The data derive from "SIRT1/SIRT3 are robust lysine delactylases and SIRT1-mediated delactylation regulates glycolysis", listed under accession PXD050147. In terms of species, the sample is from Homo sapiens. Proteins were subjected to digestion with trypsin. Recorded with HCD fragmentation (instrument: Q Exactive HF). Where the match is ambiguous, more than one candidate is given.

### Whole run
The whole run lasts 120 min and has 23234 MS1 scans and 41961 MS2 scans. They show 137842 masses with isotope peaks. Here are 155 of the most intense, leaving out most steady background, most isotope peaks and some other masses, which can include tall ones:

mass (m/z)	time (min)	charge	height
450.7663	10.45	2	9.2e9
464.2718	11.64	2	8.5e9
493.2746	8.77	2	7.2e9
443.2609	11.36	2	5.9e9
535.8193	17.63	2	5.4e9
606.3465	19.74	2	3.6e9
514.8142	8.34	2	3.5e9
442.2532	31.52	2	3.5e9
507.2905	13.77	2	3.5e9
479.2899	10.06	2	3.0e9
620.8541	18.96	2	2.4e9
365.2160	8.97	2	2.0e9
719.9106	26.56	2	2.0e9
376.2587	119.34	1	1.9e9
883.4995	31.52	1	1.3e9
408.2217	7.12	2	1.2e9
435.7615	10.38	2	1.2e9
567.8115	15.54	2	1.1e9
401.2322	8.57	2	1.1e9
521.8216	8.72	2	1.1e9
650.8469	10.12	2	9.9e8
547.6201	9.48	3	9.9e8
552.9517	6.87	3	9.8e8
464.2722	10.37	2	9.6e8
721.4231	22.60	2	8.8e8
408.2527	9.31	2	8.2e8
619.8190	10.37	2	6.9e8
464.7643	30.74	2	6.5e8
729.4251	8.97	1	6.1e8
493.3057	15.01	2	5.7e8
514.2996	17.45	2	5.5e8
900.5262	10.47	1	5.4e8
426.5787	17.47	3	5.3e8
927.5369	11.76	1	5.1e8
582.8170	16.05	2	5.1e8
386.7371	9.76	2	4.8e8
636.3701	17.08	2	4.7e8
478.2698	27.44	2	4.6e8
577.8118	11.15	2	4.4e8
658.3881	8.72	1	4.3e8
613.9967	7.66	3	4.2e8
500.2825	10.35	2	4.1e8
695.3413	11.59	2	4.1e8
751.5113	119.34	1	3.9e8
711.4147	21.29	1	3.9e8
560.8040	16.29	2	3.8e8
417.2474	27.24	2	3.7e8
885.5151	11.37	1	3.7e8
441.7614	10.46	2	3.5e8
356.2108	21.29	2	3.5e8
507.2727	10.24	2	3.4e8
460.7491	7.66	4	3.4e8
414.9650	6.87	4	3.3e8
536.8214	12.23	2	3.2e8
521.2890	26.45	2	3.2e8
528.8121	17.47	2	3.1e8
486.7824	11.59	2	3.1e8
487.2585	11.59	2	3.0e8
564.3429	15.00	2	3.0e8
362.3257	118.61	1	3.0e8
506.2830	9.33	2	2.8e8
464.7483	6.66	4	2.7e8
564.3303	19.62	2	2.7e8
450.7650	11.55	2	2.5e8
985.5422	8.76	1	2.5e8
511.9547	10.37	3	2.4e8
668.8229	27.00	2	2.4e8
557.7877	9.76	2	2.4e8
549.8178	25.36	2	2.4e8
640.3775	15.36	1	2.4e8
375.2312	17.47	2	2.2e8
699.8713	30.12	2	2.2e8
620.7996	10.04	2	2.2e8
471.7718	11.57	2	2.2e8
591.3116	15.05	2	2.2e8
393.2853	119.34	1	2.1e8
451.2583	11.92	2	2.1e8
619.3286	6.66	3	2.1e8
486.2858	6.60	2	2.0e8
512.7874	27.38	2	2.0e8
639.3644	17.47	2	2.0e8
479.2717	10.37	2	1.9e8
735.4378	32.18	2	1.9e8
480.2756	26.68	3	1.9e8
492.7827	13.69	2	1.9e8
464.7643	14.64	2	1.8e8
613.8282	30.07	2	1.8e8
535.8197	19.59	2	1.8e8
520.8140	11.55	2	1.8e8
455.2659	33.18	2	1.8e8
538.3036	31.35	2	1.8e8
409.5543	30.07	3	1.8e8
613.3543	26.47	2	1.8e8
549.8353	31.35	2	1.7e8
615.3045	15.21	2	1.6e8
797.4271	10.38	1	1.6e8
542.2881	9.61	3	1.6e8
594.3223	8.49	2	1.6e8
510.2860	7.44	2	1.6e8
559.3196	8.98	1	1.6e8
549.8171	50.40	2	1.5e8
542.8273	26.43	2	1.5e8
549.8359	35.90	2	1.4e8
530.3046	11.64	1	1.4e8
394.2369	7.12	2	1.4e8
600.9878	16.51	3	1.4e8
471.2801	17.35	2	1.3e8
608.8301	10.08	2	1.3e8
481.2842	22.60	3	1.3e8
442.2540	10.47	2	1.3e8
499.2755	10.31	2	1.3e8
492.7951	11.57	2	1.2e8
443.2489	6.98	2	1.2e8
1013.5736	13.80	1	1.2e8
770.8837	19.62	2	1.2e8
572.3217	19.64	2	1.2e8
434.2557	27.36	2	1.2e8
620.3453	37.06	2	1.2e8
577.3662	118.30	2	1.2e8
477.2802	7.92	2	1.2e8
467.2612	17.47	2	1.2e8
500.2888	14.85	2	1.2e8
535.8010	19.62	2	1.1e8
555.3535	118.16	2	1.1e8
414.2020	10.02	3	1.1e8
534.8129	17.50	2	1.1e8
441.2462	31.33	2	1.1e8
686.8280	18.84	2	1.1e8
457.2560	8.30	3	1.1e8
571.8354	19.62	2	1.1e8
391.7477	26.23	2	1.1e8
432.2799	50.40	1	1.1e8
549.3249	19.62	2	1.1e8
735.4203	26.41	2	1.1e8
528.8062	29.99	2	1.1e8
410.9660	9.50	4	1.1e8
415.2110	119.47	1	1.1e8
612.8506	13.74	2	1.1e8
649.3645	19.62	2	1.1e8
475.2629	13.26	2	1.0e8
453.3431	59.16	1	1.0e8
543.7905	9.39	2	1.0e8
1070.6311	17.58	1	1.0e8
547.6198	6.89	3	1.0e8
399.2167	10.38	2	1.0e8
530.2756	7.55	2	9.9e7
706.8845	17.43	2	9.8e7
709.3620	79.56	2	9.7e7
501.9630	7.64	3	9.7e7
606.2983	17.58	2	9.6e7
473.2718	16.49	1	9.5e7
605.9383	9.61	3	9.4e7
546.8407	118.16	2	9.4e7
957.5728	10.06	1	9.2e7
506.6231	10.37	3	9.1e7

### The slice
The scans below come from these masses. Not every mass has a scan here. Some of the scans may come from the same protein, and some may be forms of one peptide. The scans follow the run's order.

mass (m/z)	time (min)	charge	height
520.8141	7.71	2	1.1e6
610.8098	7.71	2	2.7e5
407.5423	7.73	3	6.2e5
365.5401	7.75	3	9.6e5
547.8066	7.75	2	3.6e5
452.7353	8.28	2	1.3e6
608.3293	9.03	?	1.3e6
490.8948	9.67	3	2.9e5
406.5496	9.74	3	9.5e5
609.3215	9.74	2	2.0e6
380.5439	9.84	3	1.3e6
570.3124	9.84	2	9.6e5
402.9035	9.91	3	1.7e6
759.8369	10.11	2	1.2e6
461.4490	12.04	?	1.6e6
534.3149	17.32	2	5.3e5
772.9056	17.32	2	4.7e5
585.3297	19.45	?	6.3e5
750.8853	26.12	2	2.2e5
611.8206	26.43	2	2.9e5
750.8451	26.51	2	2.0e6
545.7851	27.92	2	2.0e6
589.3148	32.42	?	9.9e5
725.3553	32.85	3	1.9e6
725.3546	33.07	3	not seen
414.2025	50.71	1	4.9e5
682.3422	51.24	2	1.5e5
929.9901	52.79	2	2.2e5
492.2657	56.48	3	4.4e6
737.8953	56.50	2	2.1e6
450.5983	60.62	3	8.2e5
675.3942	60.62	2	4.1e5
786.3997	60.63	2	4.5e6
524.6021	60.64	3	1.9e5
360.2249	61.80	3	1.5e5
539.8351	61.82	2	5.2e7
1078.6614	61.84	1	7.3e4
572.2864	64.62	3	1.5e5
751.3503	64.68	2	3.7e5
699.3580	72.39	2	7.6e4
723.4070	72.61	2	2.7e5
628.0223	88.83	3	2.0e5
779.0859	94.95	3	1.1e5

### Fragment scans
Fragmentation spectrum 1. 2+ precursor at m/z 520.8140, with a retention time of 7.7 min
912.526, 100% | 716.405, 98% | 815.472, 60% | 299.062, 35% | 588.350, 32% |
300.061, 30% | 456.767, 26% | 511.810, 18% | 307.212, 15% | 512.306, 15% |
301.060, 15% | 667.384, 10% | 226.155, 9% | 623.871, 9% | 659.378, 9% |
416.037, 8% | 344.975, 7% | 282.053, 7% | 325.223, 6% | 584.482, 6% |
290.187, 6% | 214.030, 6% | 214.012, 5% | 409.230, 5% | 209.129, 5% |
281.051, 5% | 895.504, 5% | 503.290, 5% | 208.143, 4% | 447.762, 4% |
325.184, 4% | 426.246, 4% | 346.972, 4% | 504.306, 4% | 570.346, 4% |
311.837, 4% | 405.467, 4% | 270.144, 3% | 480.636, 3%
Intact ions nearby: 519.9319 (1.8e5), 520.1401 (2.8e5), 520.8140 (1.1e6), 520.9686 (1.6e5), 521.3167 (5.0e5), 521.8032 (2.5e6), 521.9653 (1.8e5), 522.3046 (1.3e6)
Proposed peptide: KPVNLNK[Lactyl]R 0.40
Source protein: Ankyrin repeat domain-containing protein 30B (ANKRD30B, Q9BXX2), if the peptide is right
Peak annotations: y7 912.526, y5 716.405, y6 815.472, y7++ 456.767, p-H2O++ 511.810, b3-H2O 307.212, p-NH3++ 512.306, b2 226.155, b3 325.223, b2-NH3 209.129, y7-NH3 895.504, b2-H2O 208.143, b6-NH3++ 325.184

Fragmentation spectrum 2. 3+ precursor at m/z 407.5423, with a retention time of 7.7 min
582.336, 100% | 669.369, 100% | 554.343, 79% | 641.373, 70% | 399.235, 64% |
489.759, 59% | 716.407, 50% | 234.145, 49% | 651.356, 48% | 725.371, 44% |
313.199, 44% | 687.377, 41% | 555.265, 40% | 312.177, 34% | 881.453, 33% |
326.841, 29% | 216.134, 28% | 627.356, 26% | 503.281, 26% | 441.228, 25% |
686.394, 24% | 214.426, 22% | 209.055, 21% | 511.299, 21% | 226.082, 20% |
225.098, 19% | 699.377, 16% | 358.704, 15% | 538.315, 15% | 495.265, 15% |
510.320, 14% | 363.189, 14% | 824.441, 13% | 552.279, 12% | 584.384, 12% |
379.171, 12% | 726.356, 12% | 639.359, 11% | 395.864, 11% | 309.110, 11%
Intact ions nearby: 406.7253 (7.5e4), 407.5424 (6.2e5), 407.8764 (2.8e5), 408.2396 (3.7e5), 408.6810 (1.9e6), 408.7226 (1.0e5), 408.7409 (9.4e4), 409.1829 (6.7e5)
Proposed peptide: QNPGVK[Acetyl]NEHR 0.99
Source protein: Protein transport protein Sec16A (SEC16A, O15027)
Peak annotations: y8++ 489.759, y5 725.371, y4 555.265, y2 312.177, y7 881.453, y8+++ 326.841, y3 441.228, b2-NH3 226.082, b2-H2O 225.098, y5++ 363.189, y6 824.441, b4-H2O 379.171

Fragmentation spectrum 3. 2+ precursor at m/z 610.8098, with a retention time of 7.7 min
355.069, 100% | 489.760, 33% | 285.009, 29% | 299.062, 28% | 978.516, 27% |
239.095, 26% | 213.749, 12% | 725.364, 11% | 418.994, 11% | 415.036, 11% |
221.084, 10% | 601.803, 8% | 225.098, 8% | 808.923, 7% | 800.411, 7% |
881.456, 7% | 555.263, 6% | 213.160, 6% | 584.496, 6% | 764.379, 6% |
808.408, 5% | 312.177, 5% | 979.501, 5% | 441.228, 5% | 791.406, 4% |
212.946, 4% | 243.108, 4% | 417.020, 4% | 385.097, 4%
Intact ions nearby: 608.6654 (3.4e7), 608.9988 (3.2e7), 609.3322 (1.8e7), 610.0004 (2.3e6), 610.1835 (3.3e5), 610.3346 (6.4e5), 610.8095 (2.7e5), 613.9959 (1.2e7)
The same neutral mass as scan 2, in a different charge state and at about the same time. Recurring here: that scan's y2, y4, y5, y7 and y8++.
Proposed peptide: QNPGVK[Acetyl]NEHR 0.99
Source protein: Protein transport protein Sec16A (SEC16A, O15027)
Peak annotations: y8++ 489.760, y8 978.516, y5 725.364, p-H2O++ 601.803, b2-H2O 225.098, y7 881.456, y4 555.263, y2 312.177, b2 243.108

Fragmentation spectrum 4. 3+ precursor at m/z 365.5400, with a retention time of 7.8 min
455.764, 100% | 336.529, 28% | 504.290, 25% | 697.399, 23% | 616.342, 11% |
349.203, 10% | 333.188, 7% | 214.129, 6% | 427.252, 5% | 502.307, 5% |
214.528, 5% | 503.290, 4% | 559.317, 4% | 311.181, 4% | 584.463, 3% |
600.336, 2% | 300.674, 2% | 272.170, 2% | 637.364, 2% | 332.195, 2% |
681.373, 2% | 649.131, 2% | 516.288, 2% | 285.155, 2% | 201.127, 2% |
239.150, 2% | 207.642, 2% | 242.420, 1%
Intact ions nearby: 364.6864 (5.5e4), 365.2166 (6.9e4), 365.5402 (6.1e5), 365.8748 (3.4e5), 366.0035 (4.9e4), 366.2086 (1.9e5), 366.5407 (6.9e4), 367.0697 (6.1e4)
Proposed peptide: SPGRPPK[Acetyl]SAR 0.99
Source protein: Delta(14)-sterol reductase LBR (LBR, Q14739)
Peak annotations: y8++ 455.764, y9+++ 336.529, y9++ 504.290, y6 697.399, y6++ 349.203, y3 333.188, GR internal 214.129, y7++ 427.252, y4 503.290, PGR internal 311.181, y5++ 300.674

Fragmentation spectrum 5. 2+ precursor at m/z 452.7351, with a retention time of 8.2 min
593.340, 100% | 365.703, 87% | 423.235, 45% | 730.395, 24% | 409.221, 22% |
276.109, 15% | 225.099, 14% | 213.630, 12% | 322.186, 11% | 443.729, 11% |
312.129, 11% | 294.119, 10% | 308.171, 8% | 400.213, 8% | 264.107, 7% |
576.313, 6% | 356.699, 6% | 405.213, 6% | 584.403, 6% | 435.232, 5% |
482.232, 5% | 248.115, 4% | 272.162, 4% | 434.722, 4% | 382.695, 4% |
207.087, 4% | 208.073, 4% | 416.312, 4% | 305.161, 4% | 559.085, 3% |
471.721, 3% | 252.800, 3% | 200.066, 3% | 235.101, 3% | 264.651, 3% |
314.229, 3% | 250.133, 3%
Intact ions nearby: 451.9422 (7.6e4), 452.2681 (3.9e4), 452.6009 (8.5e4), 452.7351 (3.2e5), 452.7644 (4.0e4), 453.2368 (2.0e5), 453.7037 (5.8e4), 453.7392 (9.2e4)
Proposed peptide: SSHK[Acetyl]TFR 0.99
Source protein: Large ribosomal subunit protein eL39 (RPL39, P62891)
Peak annotations: y4 593.340, y5++ 365.703, y3 423.235, y5 730.395, y6++ 409.221, SH internal 225.099, y2 322.186, p-H2O++ 443.729, b3 312.129, b3-H2O 294.119, HK[Acetyl] internal 308.171, y6-H2O++ 400.213, y4-NH3 576.313, y5-H2O++ 356.699, b4 482.232, K[Acetyl]T internal 272.162, SH-H2O internal 207.087, y2-NH3 305.161

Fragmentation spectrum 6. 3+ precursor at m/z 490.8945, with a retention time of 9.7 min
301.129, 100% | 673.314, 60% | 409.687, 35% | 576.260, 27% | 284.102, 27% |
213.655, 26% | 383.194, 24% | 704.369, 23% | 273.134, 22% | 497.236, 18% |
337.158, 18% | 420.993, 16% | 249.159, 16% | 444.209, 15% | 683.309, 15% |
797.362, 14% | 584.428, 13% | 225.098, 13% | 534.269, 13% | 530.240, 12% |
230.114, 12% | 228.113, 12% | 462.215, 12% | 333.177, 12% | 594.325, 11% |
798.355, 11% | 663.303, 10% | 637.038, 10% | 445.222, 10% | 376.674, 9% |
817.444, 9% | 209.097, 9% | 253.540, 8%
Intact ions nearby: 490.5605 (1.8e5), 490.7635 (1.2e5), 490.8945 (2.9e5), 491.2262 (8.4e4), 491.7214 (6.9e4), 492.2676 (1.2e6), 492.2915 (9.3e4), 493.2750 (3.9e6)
Proposed peptide: YHPDK[Acetyl]NPNEGEK isolated at M+1 0.99
Source protein: DnaJ homolog subfamily A member 1 (DNAJA1, P31689)
Peak annotations: b2 301.129, y6 673.314, y5 576.260, PDK[Acetyl] internal 383.194, a2 273.134, PDK[Acetyl]N internal 497.236, y6++ 337.158, y4-H2O 444.209, b5 683.309, b6 797.362, y4 462.215, y3 333.177

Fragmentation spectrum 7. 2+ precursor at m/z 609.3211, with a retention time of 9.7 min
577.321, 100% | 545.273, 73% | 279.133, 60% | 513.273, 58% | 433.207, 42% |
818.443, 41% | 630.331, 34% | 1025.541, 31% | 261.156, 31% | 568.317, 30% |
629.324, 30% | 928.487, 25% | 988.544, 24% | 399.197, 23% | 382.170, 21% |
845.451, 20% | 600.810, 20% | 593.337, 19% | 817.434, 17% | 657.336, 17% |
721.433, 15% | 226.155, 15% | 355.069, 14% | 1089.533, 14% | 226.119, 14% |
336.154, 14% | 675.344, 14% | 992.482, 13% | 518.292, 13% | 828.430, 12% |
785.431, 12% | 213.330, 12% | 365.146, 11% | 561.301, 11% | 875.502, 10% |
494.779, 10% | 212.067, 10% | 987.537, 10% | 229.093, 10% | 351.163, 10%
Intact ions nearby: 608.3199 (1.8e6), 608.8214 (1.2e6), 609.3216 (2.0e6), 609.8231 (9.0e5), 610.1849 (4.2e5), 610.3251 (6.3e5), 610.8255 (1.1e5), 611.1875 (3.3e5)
Proposed peptide: KPM[Oxidation]K[Acetyl]NKPGPY 0.99
Source protein: Nucleolar and coiled-body phosphoprotein 1 (NOLC1, Q14978)
Peak annotations: p-CH4SO++ 577.321, y9++ 545.273, y2 279.133, y9-CH4SO++ 513.273, y4 433.207, y9-CH4SO 1025.541, y8-CH4SO 928.487, y7 845.451, p-NH3++ 600.810, b5-CH4SO 593.337, b5 657.336, b6-CH4SO 721.433, b2 226.155, y9 1089.533, y3 336.154, y6 675.344, y8 992.482, y7-NH3 828.430, b6 785.431, y5 561.301, b8-CH4SO 875.502

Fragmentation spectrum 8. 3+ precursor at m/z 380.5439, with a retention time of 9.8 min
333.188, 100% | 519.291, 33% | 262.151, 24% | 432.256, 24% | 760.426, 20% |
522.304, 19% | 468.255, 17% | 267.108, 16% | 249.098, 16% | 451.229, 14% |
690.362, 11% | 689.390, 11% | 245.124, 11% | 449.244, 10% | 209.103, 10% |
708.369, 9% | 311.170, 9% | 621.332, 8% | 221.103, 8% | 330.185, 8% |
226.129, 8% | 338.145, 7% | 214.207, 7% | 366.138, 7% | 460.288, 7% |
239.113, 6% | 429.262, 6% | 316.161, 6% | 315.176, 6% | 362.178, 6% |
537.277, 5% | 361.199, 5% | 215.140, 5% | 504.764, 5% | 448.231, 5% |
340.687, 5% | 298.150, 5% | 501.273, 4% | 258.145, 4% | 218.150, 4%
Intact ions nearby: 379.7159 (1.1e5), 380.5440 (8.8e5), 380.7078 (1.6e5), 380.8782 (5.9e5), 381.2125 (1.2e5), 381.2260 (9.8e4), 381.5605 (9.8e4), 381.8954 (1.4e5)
Proposed peptide: LEHAK[Acetyl]SVASR 0.99
Source protein: Dolichyl-diphosphooligosaccharide--protein glycosyltransferase subunit 2 (RPN2, P04844)
Peak annotations: y3 333.188, y5 519.291, y2 262.151, y4 432.256, y7 760.426, EH internal 267.108, EH-H2O internal 249.098, b4 451.229, b6-H2O 690.362, y6 689.390, y2-NH3 245.124, y8++ 449.244, HA internal 209.103, b6 708.369, b5++ 311.170, b5 621.332, EHA internal 338.145, EH-CO internal 239.113, y3-NH3 316.161, y3-H2O 315.176, b3-H2O 362.178, a2 215.140, y9-H2O++ 504.764, y5-H2O 501.273, K[Acetyl]S internal 258.145

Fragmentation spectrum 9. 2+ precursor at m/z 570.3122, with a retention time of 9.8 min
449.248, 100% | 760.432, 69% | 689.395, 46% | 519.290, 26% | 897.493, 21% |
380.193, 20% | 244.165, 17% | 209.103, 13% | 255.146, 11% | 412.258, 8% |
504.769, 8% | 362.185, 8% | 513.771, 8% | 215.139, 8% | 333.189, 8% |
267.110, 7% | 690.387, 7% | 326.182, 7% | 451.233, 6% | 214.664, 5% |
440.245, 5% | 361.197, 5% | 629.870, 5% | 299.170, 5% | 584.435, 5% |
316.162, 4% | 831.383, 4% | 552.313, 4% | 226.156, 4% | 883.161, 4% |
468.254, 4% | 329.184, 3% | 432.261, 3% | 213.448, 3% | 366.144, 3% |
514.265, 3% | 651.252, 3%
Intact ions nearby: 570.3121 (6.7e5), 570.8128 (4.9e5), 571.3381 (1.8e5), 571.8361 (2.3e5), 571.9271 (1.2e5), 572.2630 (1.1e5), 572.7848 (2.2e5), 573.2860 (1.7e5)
The same neutral mass as scan 8, in a different charge state and at about the same time. Shared peaks include that scan's b4, y3, y4, y5, y6, y7 and y8++.
Proposed peptide: LEHAK[Acetyl]SVASR 0.99
Source protein: Dolichyl-diphosphooligosaccharide--protein glycosyltransferase subunit 2 (RPN2, P04844)
Peak annotations: y8++ 449.248, y7 760.432, y6 689.395, y5 519.290, y8 897.493, b3 380.193, HA internal 209.103, y9-H2O++ 504.769, b3-H2O 362.185, y9++ 513.771, a2 215.139, y3 333.189, EH internal 267.110, b4 451.233, y8-H2O++ 440.245, y3-NH3 316.162, AK[Acetyl]S internal 329.184, y4 432.261

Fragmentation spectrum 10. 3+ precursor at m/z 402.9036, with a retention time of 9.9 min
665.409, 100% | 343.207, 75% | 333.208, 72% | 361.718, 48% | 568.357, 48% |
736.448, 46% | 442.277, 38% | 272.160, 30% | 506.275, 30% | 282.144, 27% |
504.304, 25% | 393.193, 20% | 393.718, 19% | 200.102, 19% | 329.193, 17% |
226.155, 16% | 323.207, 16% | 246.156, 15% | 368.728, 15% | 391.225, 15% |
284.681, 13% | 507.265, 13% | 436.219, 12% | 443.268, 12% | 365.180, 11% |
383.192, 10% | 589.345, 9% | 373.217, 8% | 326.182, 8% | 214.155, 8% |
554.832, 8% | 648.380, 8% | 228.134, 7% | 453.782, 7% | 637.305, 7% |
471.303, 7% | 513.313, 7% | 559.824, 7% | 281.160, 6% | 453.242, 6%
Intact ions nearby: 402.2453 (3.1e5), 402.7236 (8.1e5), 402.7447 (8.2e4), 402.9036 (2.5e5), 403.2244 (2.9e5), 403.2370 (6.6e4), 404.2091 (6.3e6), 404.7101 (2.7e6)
Proposed peptide: AQTK[Acetyl]APPKPAR 0.99
Source protein: Nucleolar and coiled-body phosphoprotein 1 (NOLC1, Q14978)
Peak annotations: y6 665.409, y3 343.207, y6++ 333.208, y5 568.357, y7 736.448, TK[Acetyl] internal 272.160, y9++ 504.304, b2 200.102, PK internal 226.155, PPK internal 323.207, y2 246.156, y7++ 368.728, y5++ 284.681, y3-NH3 326.182, y6-NH3 648.380, y8++ 453.782, y4 471.303, y10-NH3++ 559.824, b4-H2O 453.242

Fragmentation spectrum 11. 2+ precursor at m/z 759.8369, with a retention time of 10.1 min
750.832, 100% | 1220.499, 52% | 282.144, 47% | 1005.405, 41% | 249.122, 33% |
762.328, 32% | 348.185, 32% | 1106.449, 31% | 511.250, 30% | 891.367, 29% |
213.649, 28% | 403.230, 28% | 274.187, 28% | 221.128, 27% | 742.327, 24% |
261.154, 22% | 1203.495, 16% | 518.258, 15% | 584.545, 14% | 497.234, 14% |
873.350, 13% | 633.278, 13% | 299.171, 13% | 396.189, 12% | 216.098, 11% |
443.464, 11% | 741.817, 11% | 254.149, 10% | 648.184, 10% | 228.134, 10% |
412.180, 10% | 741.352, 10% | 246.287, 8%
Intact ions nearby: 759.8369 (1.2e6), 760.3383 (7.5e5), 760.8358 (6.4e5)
Proposed peptide: QK[Acetyl]NTNEEDDEVR 0.99
Source protein: Double-strand break repair protein MRE11 (MRE11, P49959)
Peak annotations: p-H2O++ 750.832, y10 1220.499, b2-NH3 282.144, y8 1005.405, y6 762.328, y9 1106.449, y7 891.367, y3 403.230, y2 274.187, y10-NH3 1203.495, y4 518.258, b4-NH3 497.234, y7-H2O 873.350, y5 633.278, b2 299.171, b3-NH3 396.189, NT internal 216.098

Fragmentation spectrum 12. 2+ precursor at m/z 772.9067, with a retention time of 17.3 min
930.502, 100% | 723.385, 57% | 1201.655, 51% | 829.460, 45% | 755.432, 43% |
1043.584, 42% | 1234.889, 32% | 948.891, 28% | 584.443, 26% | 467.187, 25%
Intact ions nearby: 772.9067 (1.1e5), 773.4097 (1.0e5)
Proposed peptide: ANGTSALTAQNGK[Acetyl]AAK 0.80 / ANGTSALTAQNGKAAK[Acetyl] 0.10
The doubt is over which residue is modified.
Source protein: Nucleolar and coiled-body phosphoprotein 1 (NOLC1, Q14978)
Peak annotations, assuming the first: y9 930.502, y12 1201.655, y8 829.460, y10 1043.584

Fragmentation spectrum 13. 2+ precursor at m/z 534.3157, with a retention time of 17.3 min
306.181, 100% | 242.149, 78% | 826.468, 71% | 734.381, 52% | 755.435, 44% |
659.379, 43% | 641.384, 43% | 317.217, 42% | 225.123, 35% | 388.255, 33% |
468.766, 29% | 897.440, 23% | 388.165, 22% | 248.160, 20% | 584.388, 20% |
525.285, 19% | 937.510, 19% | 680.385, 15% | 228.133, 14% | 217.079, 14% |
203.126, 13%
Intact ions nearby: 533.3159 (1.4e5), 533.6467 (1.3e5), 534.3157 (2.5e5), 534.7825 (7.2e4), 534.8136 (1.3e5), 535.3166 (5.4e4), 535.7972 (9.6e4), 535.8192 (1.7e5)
Proposed peptide: LQANGPVAK[Acetyl]K 0.85 / LQANGPVAKK[Acetyl] 0.10
The doubt is over which residue is modified.
Source protein: Nucleolar and coiled-body phosphoprotein 1 (NOLC1, Q14978)
Peak annotations, assuming the first: b2 242.149, y8 826.468, b8-NH3 734.381, y7 755.435, y2 317.217, b2-NH3 225.123, y3 388.255, y5 584.388, y9-NH3 937.510, b7 680.385

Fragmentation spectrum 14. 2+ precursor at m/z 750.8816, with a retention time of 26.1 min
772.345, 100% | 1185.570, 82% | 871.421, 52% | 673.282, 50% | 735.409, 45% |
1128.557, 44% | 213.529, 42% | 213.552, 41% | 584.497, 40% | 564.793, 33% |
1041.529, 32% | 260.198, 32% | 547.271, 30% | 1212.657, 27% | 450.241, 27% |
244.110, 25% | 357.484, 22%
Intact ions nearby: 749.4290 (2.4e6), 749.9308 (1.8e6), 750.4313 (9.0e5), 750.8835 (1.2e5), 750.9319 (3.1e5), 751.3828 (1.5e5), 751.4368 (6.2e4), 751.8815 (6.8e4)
Proposed peptide: TTLGSK[Acetyl]VVNSC[Carbamidomethyl]HR 0.99
Source protein: T-complex protein 1 subunit epsilon (CCT5, P48643)
Peak annotations: y6 772.345, y10 1185.570, y7 871.421, y5 673.282, y9 1128.557, y9++ 564.793, y8 1041.529

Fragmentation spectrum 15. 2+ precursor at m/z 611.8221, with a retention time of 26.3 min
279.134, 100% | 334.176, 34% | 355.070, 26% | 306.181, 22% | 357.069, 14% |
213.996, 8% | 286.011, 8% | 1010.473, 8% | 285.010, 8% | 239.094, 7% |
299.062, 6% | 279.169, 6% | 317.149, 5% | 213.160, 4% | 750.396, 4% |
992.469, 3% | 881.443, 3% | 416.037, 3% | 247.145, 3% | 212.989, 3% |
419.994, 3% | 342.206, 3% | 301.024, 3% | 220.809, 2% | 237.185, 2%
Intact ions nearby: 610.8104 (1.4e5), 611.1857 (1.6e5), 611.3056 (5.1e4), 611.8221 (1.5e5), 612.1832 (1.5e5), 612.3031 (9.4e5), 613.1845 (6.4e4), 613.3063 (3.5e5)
Proposed peptide: IVEMSASK[Lactyl]TGK 0.35 / IVEMSASKTGK[Lactyl] 0.05
The doubt is over which residue is modified.
Source protein: Eukaryotic translation initiation factor 5A-1-like (EIF5AL1, Q6IS14), if the peptide is right
Peak annotations, assuming the first: y9 1010.473, b2 213.160, y7 750.396, y9-H2O 992.469, y8 881.443, b3 342.206

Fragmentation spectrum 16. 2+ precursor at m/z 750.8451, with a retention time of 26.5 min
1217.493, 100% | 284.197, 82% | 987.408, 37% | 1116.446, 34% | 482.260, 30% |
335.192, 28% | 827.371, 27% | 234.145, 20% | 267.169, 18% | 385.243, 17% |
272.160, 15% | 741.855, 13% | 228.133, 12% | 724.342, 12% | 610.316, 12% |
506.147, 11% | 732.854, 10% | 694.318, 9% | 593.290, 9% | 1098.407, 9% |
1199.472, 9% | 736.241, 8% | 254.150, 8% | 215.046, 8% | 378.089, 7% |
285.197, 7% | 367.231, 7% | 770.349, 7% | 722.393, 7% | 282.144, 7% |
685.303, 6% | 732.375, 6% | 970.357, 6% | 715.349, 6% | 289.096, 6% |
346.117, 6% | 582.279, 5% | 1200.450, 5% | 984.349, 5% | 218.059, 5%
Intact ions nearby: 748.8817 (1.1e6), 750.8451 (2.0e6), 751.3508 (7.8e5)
Proposed peptide: LK[Acetyl]TEC[Carbamidomethyl]GC[Carbamidomethyl]QFTSK 0.99
Source protein: Cullin-3 (CUL3, Q13618)
Peak annotations: y10 1217.493, b2 284.197, y8 987.408, y9 1116.446, y4 482.260, y3 335.192, y7 827.371, y2 234.145, b2-NH3 267.169, b3 385.243, K[Acetyl]T internal 272.160, y5 610.316, C[Carbamidomethyl]GC[Carbamidomethyl]Q internal 506.147, y5-NH3 593.290, y10-H2O 1199.472, K[Acetyl]T-H2O internal 254.150, C[Carbamidomethyl]GC[Carbamidomethyl] internal 378.089, b3-H2O 367.231, y6 770.349, y11-H2O++ 685.303, C[Carbamidomethyl]Q internal 289.096, GC[Carbamidomethyl]Q internal 346.117, C[Carbamidomethyl]G internal 218.059

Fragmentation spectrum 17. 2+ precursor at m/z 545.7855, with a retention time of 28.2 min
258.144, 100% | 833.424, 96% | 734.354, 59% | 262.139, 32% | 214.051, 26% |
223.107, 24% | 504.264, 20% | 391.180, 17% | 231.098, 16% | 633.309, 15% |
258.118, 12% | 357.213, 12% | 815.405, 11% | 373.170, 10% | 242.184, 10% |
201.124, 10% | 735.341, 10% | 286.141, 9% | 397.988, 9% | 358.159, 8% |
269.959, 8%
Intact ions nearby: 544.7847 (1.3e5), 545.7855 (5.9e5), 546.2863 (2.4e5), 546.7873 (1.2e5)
Proposed peptide: SK[Acetyl]VTELEDK 0.99
Source protein: Exosome complex component 10 (EXOSC10, Q01780)
Peak annotations: b2 258.144, y7 833.424, y6 734.354, y2 262.139, y4 504.264, y3 391.180, TE internal 231.098, y5 633.309, b3 357.213, y7-H2O 815.405, y3-H2O 373.170, VT internal 201.124, LED internal 358.159

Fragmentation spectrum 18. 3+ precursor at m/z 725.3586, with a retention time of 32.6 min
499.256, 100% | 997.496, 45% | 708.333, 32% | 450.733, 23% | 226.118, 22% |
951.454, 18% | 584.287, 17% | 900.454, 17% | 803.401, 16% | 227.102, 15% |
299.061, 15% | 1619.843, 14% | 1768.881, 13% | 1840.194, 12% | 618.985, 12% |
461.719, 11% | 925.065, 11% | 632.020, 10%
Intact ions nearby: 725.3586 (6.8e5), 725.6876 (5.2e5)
Proposed peptide: ETSHASLPQPEPPGGGGSK[Acetyl]GNK 0.50 / ETSHASLPQPEPPGGGGSKGNK[Acetyl] 0.05
The doubt is over which residue is modified.
Source protein: Transcription factor 20 (TCF20, Q9UGU0), if the peptide is right
Peak annotations, assuming the first: y11++ 499.256, b7-H2O 708.333, y10++ 450.733, PQ internal 226.118, b9 951.454, y10 900.454, y9 803.401, PE internal 227.102

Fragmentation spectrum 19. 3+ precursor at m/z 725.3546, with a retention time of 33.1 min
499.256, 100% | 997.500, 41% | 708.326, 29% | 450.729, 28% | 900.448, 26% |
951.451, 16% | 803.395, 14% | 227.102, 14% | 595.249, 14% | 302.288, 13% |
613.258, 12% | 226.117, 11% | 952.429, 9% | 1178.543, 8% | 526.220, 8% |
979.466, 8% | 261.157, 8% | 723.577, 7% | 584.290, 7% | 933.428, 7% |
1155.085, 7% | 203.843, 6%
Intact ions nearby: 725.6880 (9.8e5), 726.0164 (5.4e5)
Proposed peptide: ETSHASLPQPEPPGGGGSK[Acetyl]GNK 0.90
Source protein: Transcription factor 20 (TCF20, Q9UGU0)
Peak annotations: y11++ 499.256, y11 997.500, b7-H2O 708.326, y10++ 450.729, y10 900.448, b9 951.451, y9 803.395, PE internal 227.102, b6-H2O 595.249, b6 613.258, PQ internal 226.117, b5 526.220, y2 261.157, b9-H2O 933.428

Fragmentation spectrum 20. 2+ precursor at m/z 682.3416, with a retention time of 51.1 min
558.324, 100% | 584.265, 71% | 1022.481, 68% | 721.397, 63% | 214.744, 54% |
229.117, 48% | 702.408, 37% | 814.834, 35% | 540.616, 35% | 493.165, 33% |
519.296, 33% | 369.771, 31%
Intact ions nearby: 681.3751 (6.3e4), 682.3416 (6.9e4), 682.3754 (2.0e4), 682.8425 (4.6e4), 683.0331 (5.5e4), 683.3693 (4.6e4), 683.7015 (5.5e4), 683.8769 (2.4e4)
Proposed peptide: LDLGEDYPSGK[Acetyl]K 0.85
Source protein: ATP-dependent RNA helicase DHX15 (DHX15, O43143)
Peak annotations: y5 558.324, y9 1022.481, y6 721.397, b2 229.117

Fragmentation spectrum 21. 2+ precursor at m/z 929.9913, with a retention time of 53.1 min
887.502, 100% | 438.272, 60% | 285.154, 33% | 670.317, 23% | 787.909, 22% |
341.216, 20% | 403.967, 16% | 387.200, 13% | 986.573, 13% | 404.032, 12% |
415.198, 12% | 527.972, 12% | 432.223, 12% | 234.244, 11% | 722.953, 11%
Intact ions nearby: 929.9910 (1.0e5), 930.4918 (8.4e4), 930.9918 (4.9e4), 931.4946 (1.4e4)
Proposed peptide: NK[Acetyl]PGPYSSVPPPSAPPPK 0.90
Source protein: Nucleolar and coiled-body phosphoprotein 1 (NOLC1, Q14978)
Peak annotations: y9 887.502, y4 438.272, b2 285.154, y16++ 787.909, y3 341.216, y10 986.573, PGPY internal 415.198

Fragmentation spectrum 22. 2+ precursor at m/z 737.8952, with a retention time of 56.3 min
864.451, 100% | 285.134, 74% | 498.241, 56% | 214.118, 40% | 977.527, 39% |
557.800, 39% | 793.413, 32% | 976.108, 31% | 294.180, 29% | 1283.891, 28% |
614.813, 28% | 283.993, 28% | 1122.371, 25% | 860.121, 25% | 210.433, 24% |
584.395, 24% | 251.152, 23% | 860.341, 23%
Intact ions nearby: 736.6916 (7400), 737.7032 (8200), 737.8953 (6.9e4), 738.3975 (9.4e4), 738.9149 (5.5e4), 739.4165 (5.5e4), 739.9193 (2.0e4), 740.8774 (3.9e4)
Proposed peptide: NVFHIASQK[Acetyl]NFK 0.95
Source protein: Ribosomal biogenesis factor (RBIS, Q8N0T1)
Peak annotations: y7 864.451, FH internal 285.134, b4 498.241, b2 214.118, y8 977.527, y9++ 557.800, y6 793.413, y2 294.180

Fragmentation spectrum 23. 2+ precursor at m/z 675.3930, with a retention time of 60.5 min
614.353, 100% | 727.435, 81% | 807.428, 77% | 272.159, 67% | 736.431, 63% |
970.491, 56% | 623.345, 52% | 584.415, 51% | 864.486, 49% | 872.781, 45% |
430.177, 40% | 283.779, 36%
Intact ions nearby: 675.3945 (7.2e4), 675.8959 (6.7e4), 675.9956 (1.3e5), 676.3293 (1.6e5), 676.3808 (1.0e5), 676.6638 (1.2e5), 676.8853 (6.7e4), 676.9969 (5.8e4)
Proposed peptide: TK[Acetyl]TIHLPEQLK 0.85
Source protein: Testis-expressed protein 10 (TEX10, Q9NXF1)
Peak annotations: y5 614.353, y6 727.435, b2 272.159, b6 736.431, b5 623.345, y7 864.486

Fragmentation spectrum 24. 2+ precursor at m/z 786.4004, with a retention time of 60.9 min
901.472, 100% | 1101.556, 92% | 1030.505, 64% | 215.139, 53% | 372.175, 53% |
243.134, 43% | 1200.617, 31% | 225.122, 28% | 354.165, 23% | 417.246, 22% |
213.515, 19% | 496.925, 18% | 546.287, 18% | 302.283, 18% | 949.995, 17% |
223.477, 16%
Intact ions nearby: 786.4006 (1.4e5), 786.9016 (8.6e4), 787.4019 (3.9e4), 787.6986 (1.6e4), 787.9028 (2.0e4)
Proposed peptide: ELEVAEGGK[Acetyl]AELER 0.99
Source protein: Hsp90 co-chaperone Cdc37 (CDC37, Q16543)
Peak annotations: y8 901.472, y10 1101.556, y9 1030.505, a2 215.139, b3 372.175, b2 243.134, y11 1200.617, b2-H2O 225.122, b3-H2O 354.165, y3 417.246, y4 546.287

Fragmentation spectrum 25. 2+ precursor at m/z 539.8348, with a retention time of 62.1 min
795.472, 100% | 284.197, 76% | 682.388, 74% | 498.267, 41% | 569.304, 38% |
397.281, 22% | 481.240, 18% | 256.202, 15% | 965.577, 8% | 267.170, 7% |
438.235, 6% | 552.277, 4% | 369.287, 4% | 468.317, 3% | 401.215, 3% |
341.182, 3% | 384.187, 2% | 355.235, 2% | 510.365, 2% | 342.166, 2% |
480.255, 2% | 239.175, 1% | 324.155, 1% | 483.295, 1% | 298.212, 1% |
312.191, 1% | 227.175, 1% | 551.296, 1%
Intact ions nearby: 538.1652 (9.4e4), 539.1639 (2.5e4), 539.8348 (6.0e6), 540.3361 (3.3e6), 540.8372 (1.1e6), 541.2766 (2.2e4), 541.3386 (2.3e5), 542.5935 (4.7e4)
Proposed peptide: IK[Acetyl]IIAPPER 0.99
Source protein: Actin, cytoplasmic 2 (ACTG1, P63261) (or a close relative)
Peak annotations: y7 795.472, b2 284.197, y6 682.388, y4 498.267, y5 569.304, b3 397.281, y4-NH3 481.240, a2 256.202, y8 965.577, b2-NH3 267.170, y5-NH3 552.277, a3 369.287, K[Acetyl]IIA internal 468.317, y3 401.215, y3-NH3 384.187, b4 510.365, y4-H2O 480.255, PPE internal 324.155, y8++ 483.295, IIA internal 298.212, II internal 227.175, y5-H2O 551.296

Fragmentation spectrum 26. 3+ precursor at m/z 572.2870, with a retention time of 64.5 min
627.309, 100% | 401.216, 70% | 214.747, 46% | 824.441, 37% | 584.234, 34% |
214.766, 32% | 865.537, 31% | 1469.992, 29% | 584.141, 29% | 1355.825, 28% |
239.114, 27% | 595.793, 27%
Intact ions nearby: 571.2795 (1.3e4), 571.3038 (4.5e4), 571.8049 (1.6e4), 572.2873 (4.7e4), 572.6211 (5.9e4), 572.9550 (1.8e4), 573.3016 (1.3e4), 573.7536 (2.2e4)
Proposed peptide: THPVEIFYTPEPER 0.90
Source protein: ATP-dependent RNA helicase DHX15 (DHX15, O43143)
Peak annotations: y5 627.309, y3 401.216, b7 824.441, b2 239.114

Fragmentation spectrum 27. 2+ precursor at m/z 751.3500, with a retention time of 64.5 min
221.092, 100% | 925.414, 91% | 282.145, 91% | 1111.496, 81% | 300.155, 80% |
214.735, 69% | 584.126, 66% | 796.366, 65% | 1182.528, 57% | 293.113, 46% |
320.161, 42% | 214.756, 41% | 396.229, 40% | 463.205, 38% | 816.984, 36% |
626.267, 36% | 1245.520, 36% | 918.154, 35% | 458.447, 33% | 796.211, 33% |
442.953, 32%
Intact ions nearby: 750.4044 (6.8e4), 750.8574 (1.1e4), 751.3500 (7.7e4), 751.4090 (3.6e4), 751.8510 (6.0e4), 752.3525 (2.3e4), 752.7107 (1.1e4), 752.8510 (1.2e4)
Proposed peptide: YGVAWEK[Acetyl]YC[Carbamidomethyl]QR 0.99
Source protein: Delta(14)-sterol reductase LBR (LBR, Q14739)
Peak annotations: b2 221.092, y6 925.414, EK[Acetyl]-H2O internal 282.145, y7 1111.496, EK[Acetyl] internal 300.155, y5 796.366, y8 1182.528, b3 320.161, y3 463.205, y4 626.267

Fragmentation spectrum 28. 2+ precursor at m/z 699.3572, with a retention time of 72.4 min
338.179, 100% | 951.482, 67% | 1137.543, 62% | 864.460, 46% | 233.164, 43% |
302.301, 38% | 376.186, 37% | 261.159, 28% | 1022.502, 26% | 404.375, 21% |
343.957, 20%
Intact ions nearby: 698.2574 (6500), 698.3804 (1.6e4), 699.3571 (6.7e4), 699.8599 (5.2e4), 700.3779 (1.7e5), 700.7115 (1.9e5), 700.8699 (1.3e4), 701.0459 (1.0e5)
Proposed peptide: FLDASGAK[Acetyl]LDYR 0.90
Source protein: eIF5-mimic protein 2 (BZW1, Q7L1Q6)
Peak annotations: y2 338.179, y8 951.482, y10 1137.543, y7 864.460, a2 233.164, b3 376.186, b2 261.159

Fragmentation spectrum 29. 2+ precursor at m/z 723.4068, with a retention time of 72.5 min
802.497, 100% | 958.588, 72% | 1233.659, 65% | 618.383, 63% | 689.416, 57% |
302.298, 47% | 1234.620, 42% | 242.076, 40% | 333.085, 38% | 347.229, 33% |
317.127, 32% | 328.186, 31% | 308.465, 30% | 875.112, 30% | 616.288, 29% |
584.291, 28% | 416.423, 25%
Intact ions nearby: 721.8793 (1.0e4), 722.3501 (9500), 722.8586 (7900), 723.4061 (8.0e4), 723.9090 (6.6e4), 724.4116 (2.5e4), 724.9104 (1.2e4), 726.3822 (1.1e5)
Proposed peptide: VIDC[Carbamidomethyl]GVLATK[Acetyl]SIK 0.99
Source protein: NK-tumor recognition protein (NKTR, P30414)
Peak annotations: y7 802.497, y9 958.588, y11 1233.659, y5 618.383, y6 689.416, DC[Carbamidomethyl]G internal 333.085, y3 347.229, C[Carbamidomethyl]GV internal 317.127, b3 328.186

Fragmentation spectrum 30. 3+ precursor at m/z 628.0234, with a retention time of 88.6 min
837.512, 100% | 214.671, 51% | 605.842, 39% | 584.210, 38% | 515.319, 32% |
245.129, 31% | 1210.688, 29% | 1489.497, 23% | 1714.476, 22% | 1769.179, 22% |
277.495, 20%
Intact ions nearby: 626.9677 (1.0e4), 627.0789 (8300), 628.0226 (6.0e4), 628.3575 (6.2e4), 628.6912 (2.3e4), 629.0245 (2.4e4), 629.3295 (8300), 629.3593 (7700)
Proposed peptide: IAILTC[Carbamidomethyl]PFEPPKPK[Acetyl]TK 0.55
Source protein: T-complex protein 1 subunit epsilon (CCT5, P48643), if the peptide is right
Peak annotations: y7 837.512, y10++ 605.842, y4 515.319, PF internal 245.129, y10 1210.688

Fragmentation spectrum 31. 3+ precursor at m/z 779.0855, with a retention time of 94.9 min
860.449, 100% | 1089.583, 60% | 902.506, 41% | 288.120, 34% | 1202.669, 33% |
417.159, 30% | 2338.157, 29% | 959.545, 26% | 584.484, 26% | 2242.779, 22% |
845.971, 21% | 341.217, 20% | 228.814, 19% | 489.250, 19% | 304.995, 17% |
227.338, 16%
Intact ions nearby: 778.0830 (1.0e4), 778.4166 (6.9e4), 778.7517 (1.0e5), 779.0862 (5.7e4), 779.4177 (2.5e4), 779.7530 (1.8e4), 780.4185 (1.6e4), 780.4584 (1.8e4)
Proposed peptide: TGEEINFGK[Acetyl]LITKPSEGTTLR isolated at M+2 0.90
Source protein: Double-strand break repair protein MRE11 (MRE11, P49959)
Peak annotations: y8 860.449, y10 1089.583, y16++ 902.506, b3 288.120, y11 1202.669, b4 417.159, GK[Acetyl]L internal 341.217

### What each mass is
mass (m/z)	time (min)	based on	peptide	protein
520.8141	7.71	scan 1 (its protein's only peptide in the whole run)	KPVNLNK[Lactyl]R (only a guess)	ANKRD30B, if the peptide is right (rests on one peptide)
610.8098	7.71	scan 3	QNPGVK[Acetyl]NEHR	SEC16A
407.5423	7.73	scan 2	QNPGVK[Acetyl]NEHR	SEC16A
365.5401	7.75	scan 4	SPGRPPK[Acetyl]SAR	LBR
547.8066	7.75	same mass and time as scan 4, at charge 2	SPGRPPK[Acetyl]SAR	LBR
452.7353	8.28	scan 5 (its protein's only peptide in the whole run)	SSHK[Acetyl]TFR	RPL39 (rests on one peptide)
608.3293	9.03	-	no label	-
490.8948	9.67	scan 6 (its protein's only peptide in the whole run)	YHPDK[Acetyl]NPNEGEK isolated at M+1	DNAJA1 (rests on one peptide)
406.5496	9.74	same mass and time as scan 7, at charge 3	KPM[Oxidation]K[Acetyl]NKPGPY	NOLC1
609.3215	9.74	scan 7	KPM[Oxidation]K[Acetyl]NKPGPY	NOLC1
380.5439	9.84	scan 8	LEHAK[Acetyl]SVASR	RPN2
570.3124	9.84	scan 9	LEHAK[Acetyl]SVASR	RPN2
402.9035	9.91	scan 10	AQTK[Acetyl]APPKPAR	NOLC1
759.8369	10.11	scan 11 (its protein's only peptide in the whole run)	QK[Acetyl]NTNEEDDEVR	MRE11 (rests on one peptide)
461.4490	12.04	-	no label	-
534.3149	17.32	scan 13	LQANGPVAK[Acetyl]K (site uncertain)	NOLC1
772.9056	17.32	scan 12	ANGTSALTAQNGK[Acetyl]AAK (site uncertain)	NOLC1
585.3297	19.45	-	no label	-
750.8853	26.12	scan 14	TTLGSK[Acetyl]VVNSC[Carbamidomethyl]HR	CCT5
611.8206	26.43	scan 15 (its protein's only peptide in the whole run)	IVEMSASK[Lactyl]TGK (only a guess)	EIF5AL1, if the peptide is right (rests on one peptide)
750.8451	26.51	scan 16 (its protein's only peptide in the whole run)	LK[Acetyl]TEC[Carbamidomethyl]GC[Carbamidomethyl]QFTSK	CUL3 (rests on one peptide)
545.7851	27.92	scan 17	SK[Acetyl]VTELEDK	EXOSC10
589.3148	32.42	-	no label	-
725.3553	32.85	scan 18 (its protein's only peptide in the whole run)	ETSHASLPQPEPPGGGGSK[Acetyl]GNK (uncertain)	TCF20, if the peptide is right (rests on one peptide)
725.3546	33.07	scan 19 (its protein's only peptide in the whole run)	ETSHASLPQPEPPGGGGSK[Acetyl]GNK	TCF20 (rests on one peptide)
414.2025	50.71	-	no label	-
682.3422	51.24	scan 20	LDLGEDYPSGK[Acetyl]K	DHX15
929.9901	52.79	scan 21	NK[Acetyl]PGPYSSVPPPSAPPPK	NOLC1
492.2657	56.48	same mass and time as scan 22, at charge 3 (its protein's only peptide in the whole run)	NVFHIASQK[Acetyl]NFK	RBIS (rests on one peptide)
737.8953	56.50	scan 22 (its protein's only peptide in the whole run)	NVFHIASQK[Acetyl]NFK	RBIS (rests on one peptide)
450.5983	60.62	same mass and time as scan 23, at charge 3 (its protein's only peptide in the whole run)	TK[Acetyl]TIHLPEQLK	TEX10 (rests on one peptide)
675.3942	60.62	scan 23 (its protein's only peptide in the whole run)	TK[Acetyl]TIHLPEQLK	TEX10 (rests on one peptide)
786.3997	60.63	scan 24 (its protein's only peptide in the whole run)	ELEVAEGGK[Acetyl]AELER	CDC37 (rests on one peptide)
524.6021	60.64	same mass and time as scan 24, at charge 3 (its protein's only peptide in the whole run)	ELEVAEGGK[Acetyl]AELER	CDC37 (rests on one peptide)
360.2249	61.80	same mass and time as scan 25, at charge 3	IK[Acetyl]IIAPPER	ACTG1 (or a close relative)
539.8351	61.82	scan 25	IK[Acetyl]IIAPPER	ACTG1 (or a close relative)
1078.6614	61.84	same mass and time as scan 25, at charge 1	IK[Acetyl]IIAPPER	ACTG1 (or a close relative)
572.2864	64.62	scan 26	THPVEIFYTPEPER	DHX15
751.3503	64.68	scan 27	YGVAWEK[Acetyl]YC[Carbamidomethyl]QR	LBR
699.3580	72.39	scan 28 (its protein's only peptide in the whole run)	FLDASGAK[Acetyl]LDYR	BZW1 (rests on one peptide)
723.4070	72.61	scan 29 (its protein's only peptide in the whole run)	VIDC[Carbamidomethyl]GVLATK[Acetyl]SIK	NKTR (rests on one peptide)
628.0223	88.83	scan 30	IAILTC[Carbamidomethyl]PFEPPKPK[Acetyl]TK (uncertain)	CCT5, if the peptide is right
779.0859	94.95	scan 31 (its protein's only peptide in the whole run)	TGEEINFGK[Acetyl]LITKPSEGTTLR isolated at M+2	MRE11 (rests on one peptide)

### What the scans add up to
- Scans 4 and 27: 2 peptides of Delta(14)-sterol reductase LBR (LBR, Q14739). These scans cover residues 86-95 and 595-605 of its 615 residues.
- Scans 7, 10, 12, 13 and 21: 5 peptides of Nucleolar and coiled-body phosphoprotein 1 (NOLC1, Q14978). These scans cover residues 68-77, 194-204, 280-301 and 546-561 of its 699 residues.
- Scans 11 and 31: 2 peptides of Double-strand break repair protein MRE11 (MRE11, P49959). These scans cover residues 408-428 and 509-520 of its 708 residues.
- Scans 20 and 26: 2 peptides of ATP-dependent RNA helicase DHX15 (DHX15, O43143). These scans cover residues 7-18 and 316-329 of its 795 residues.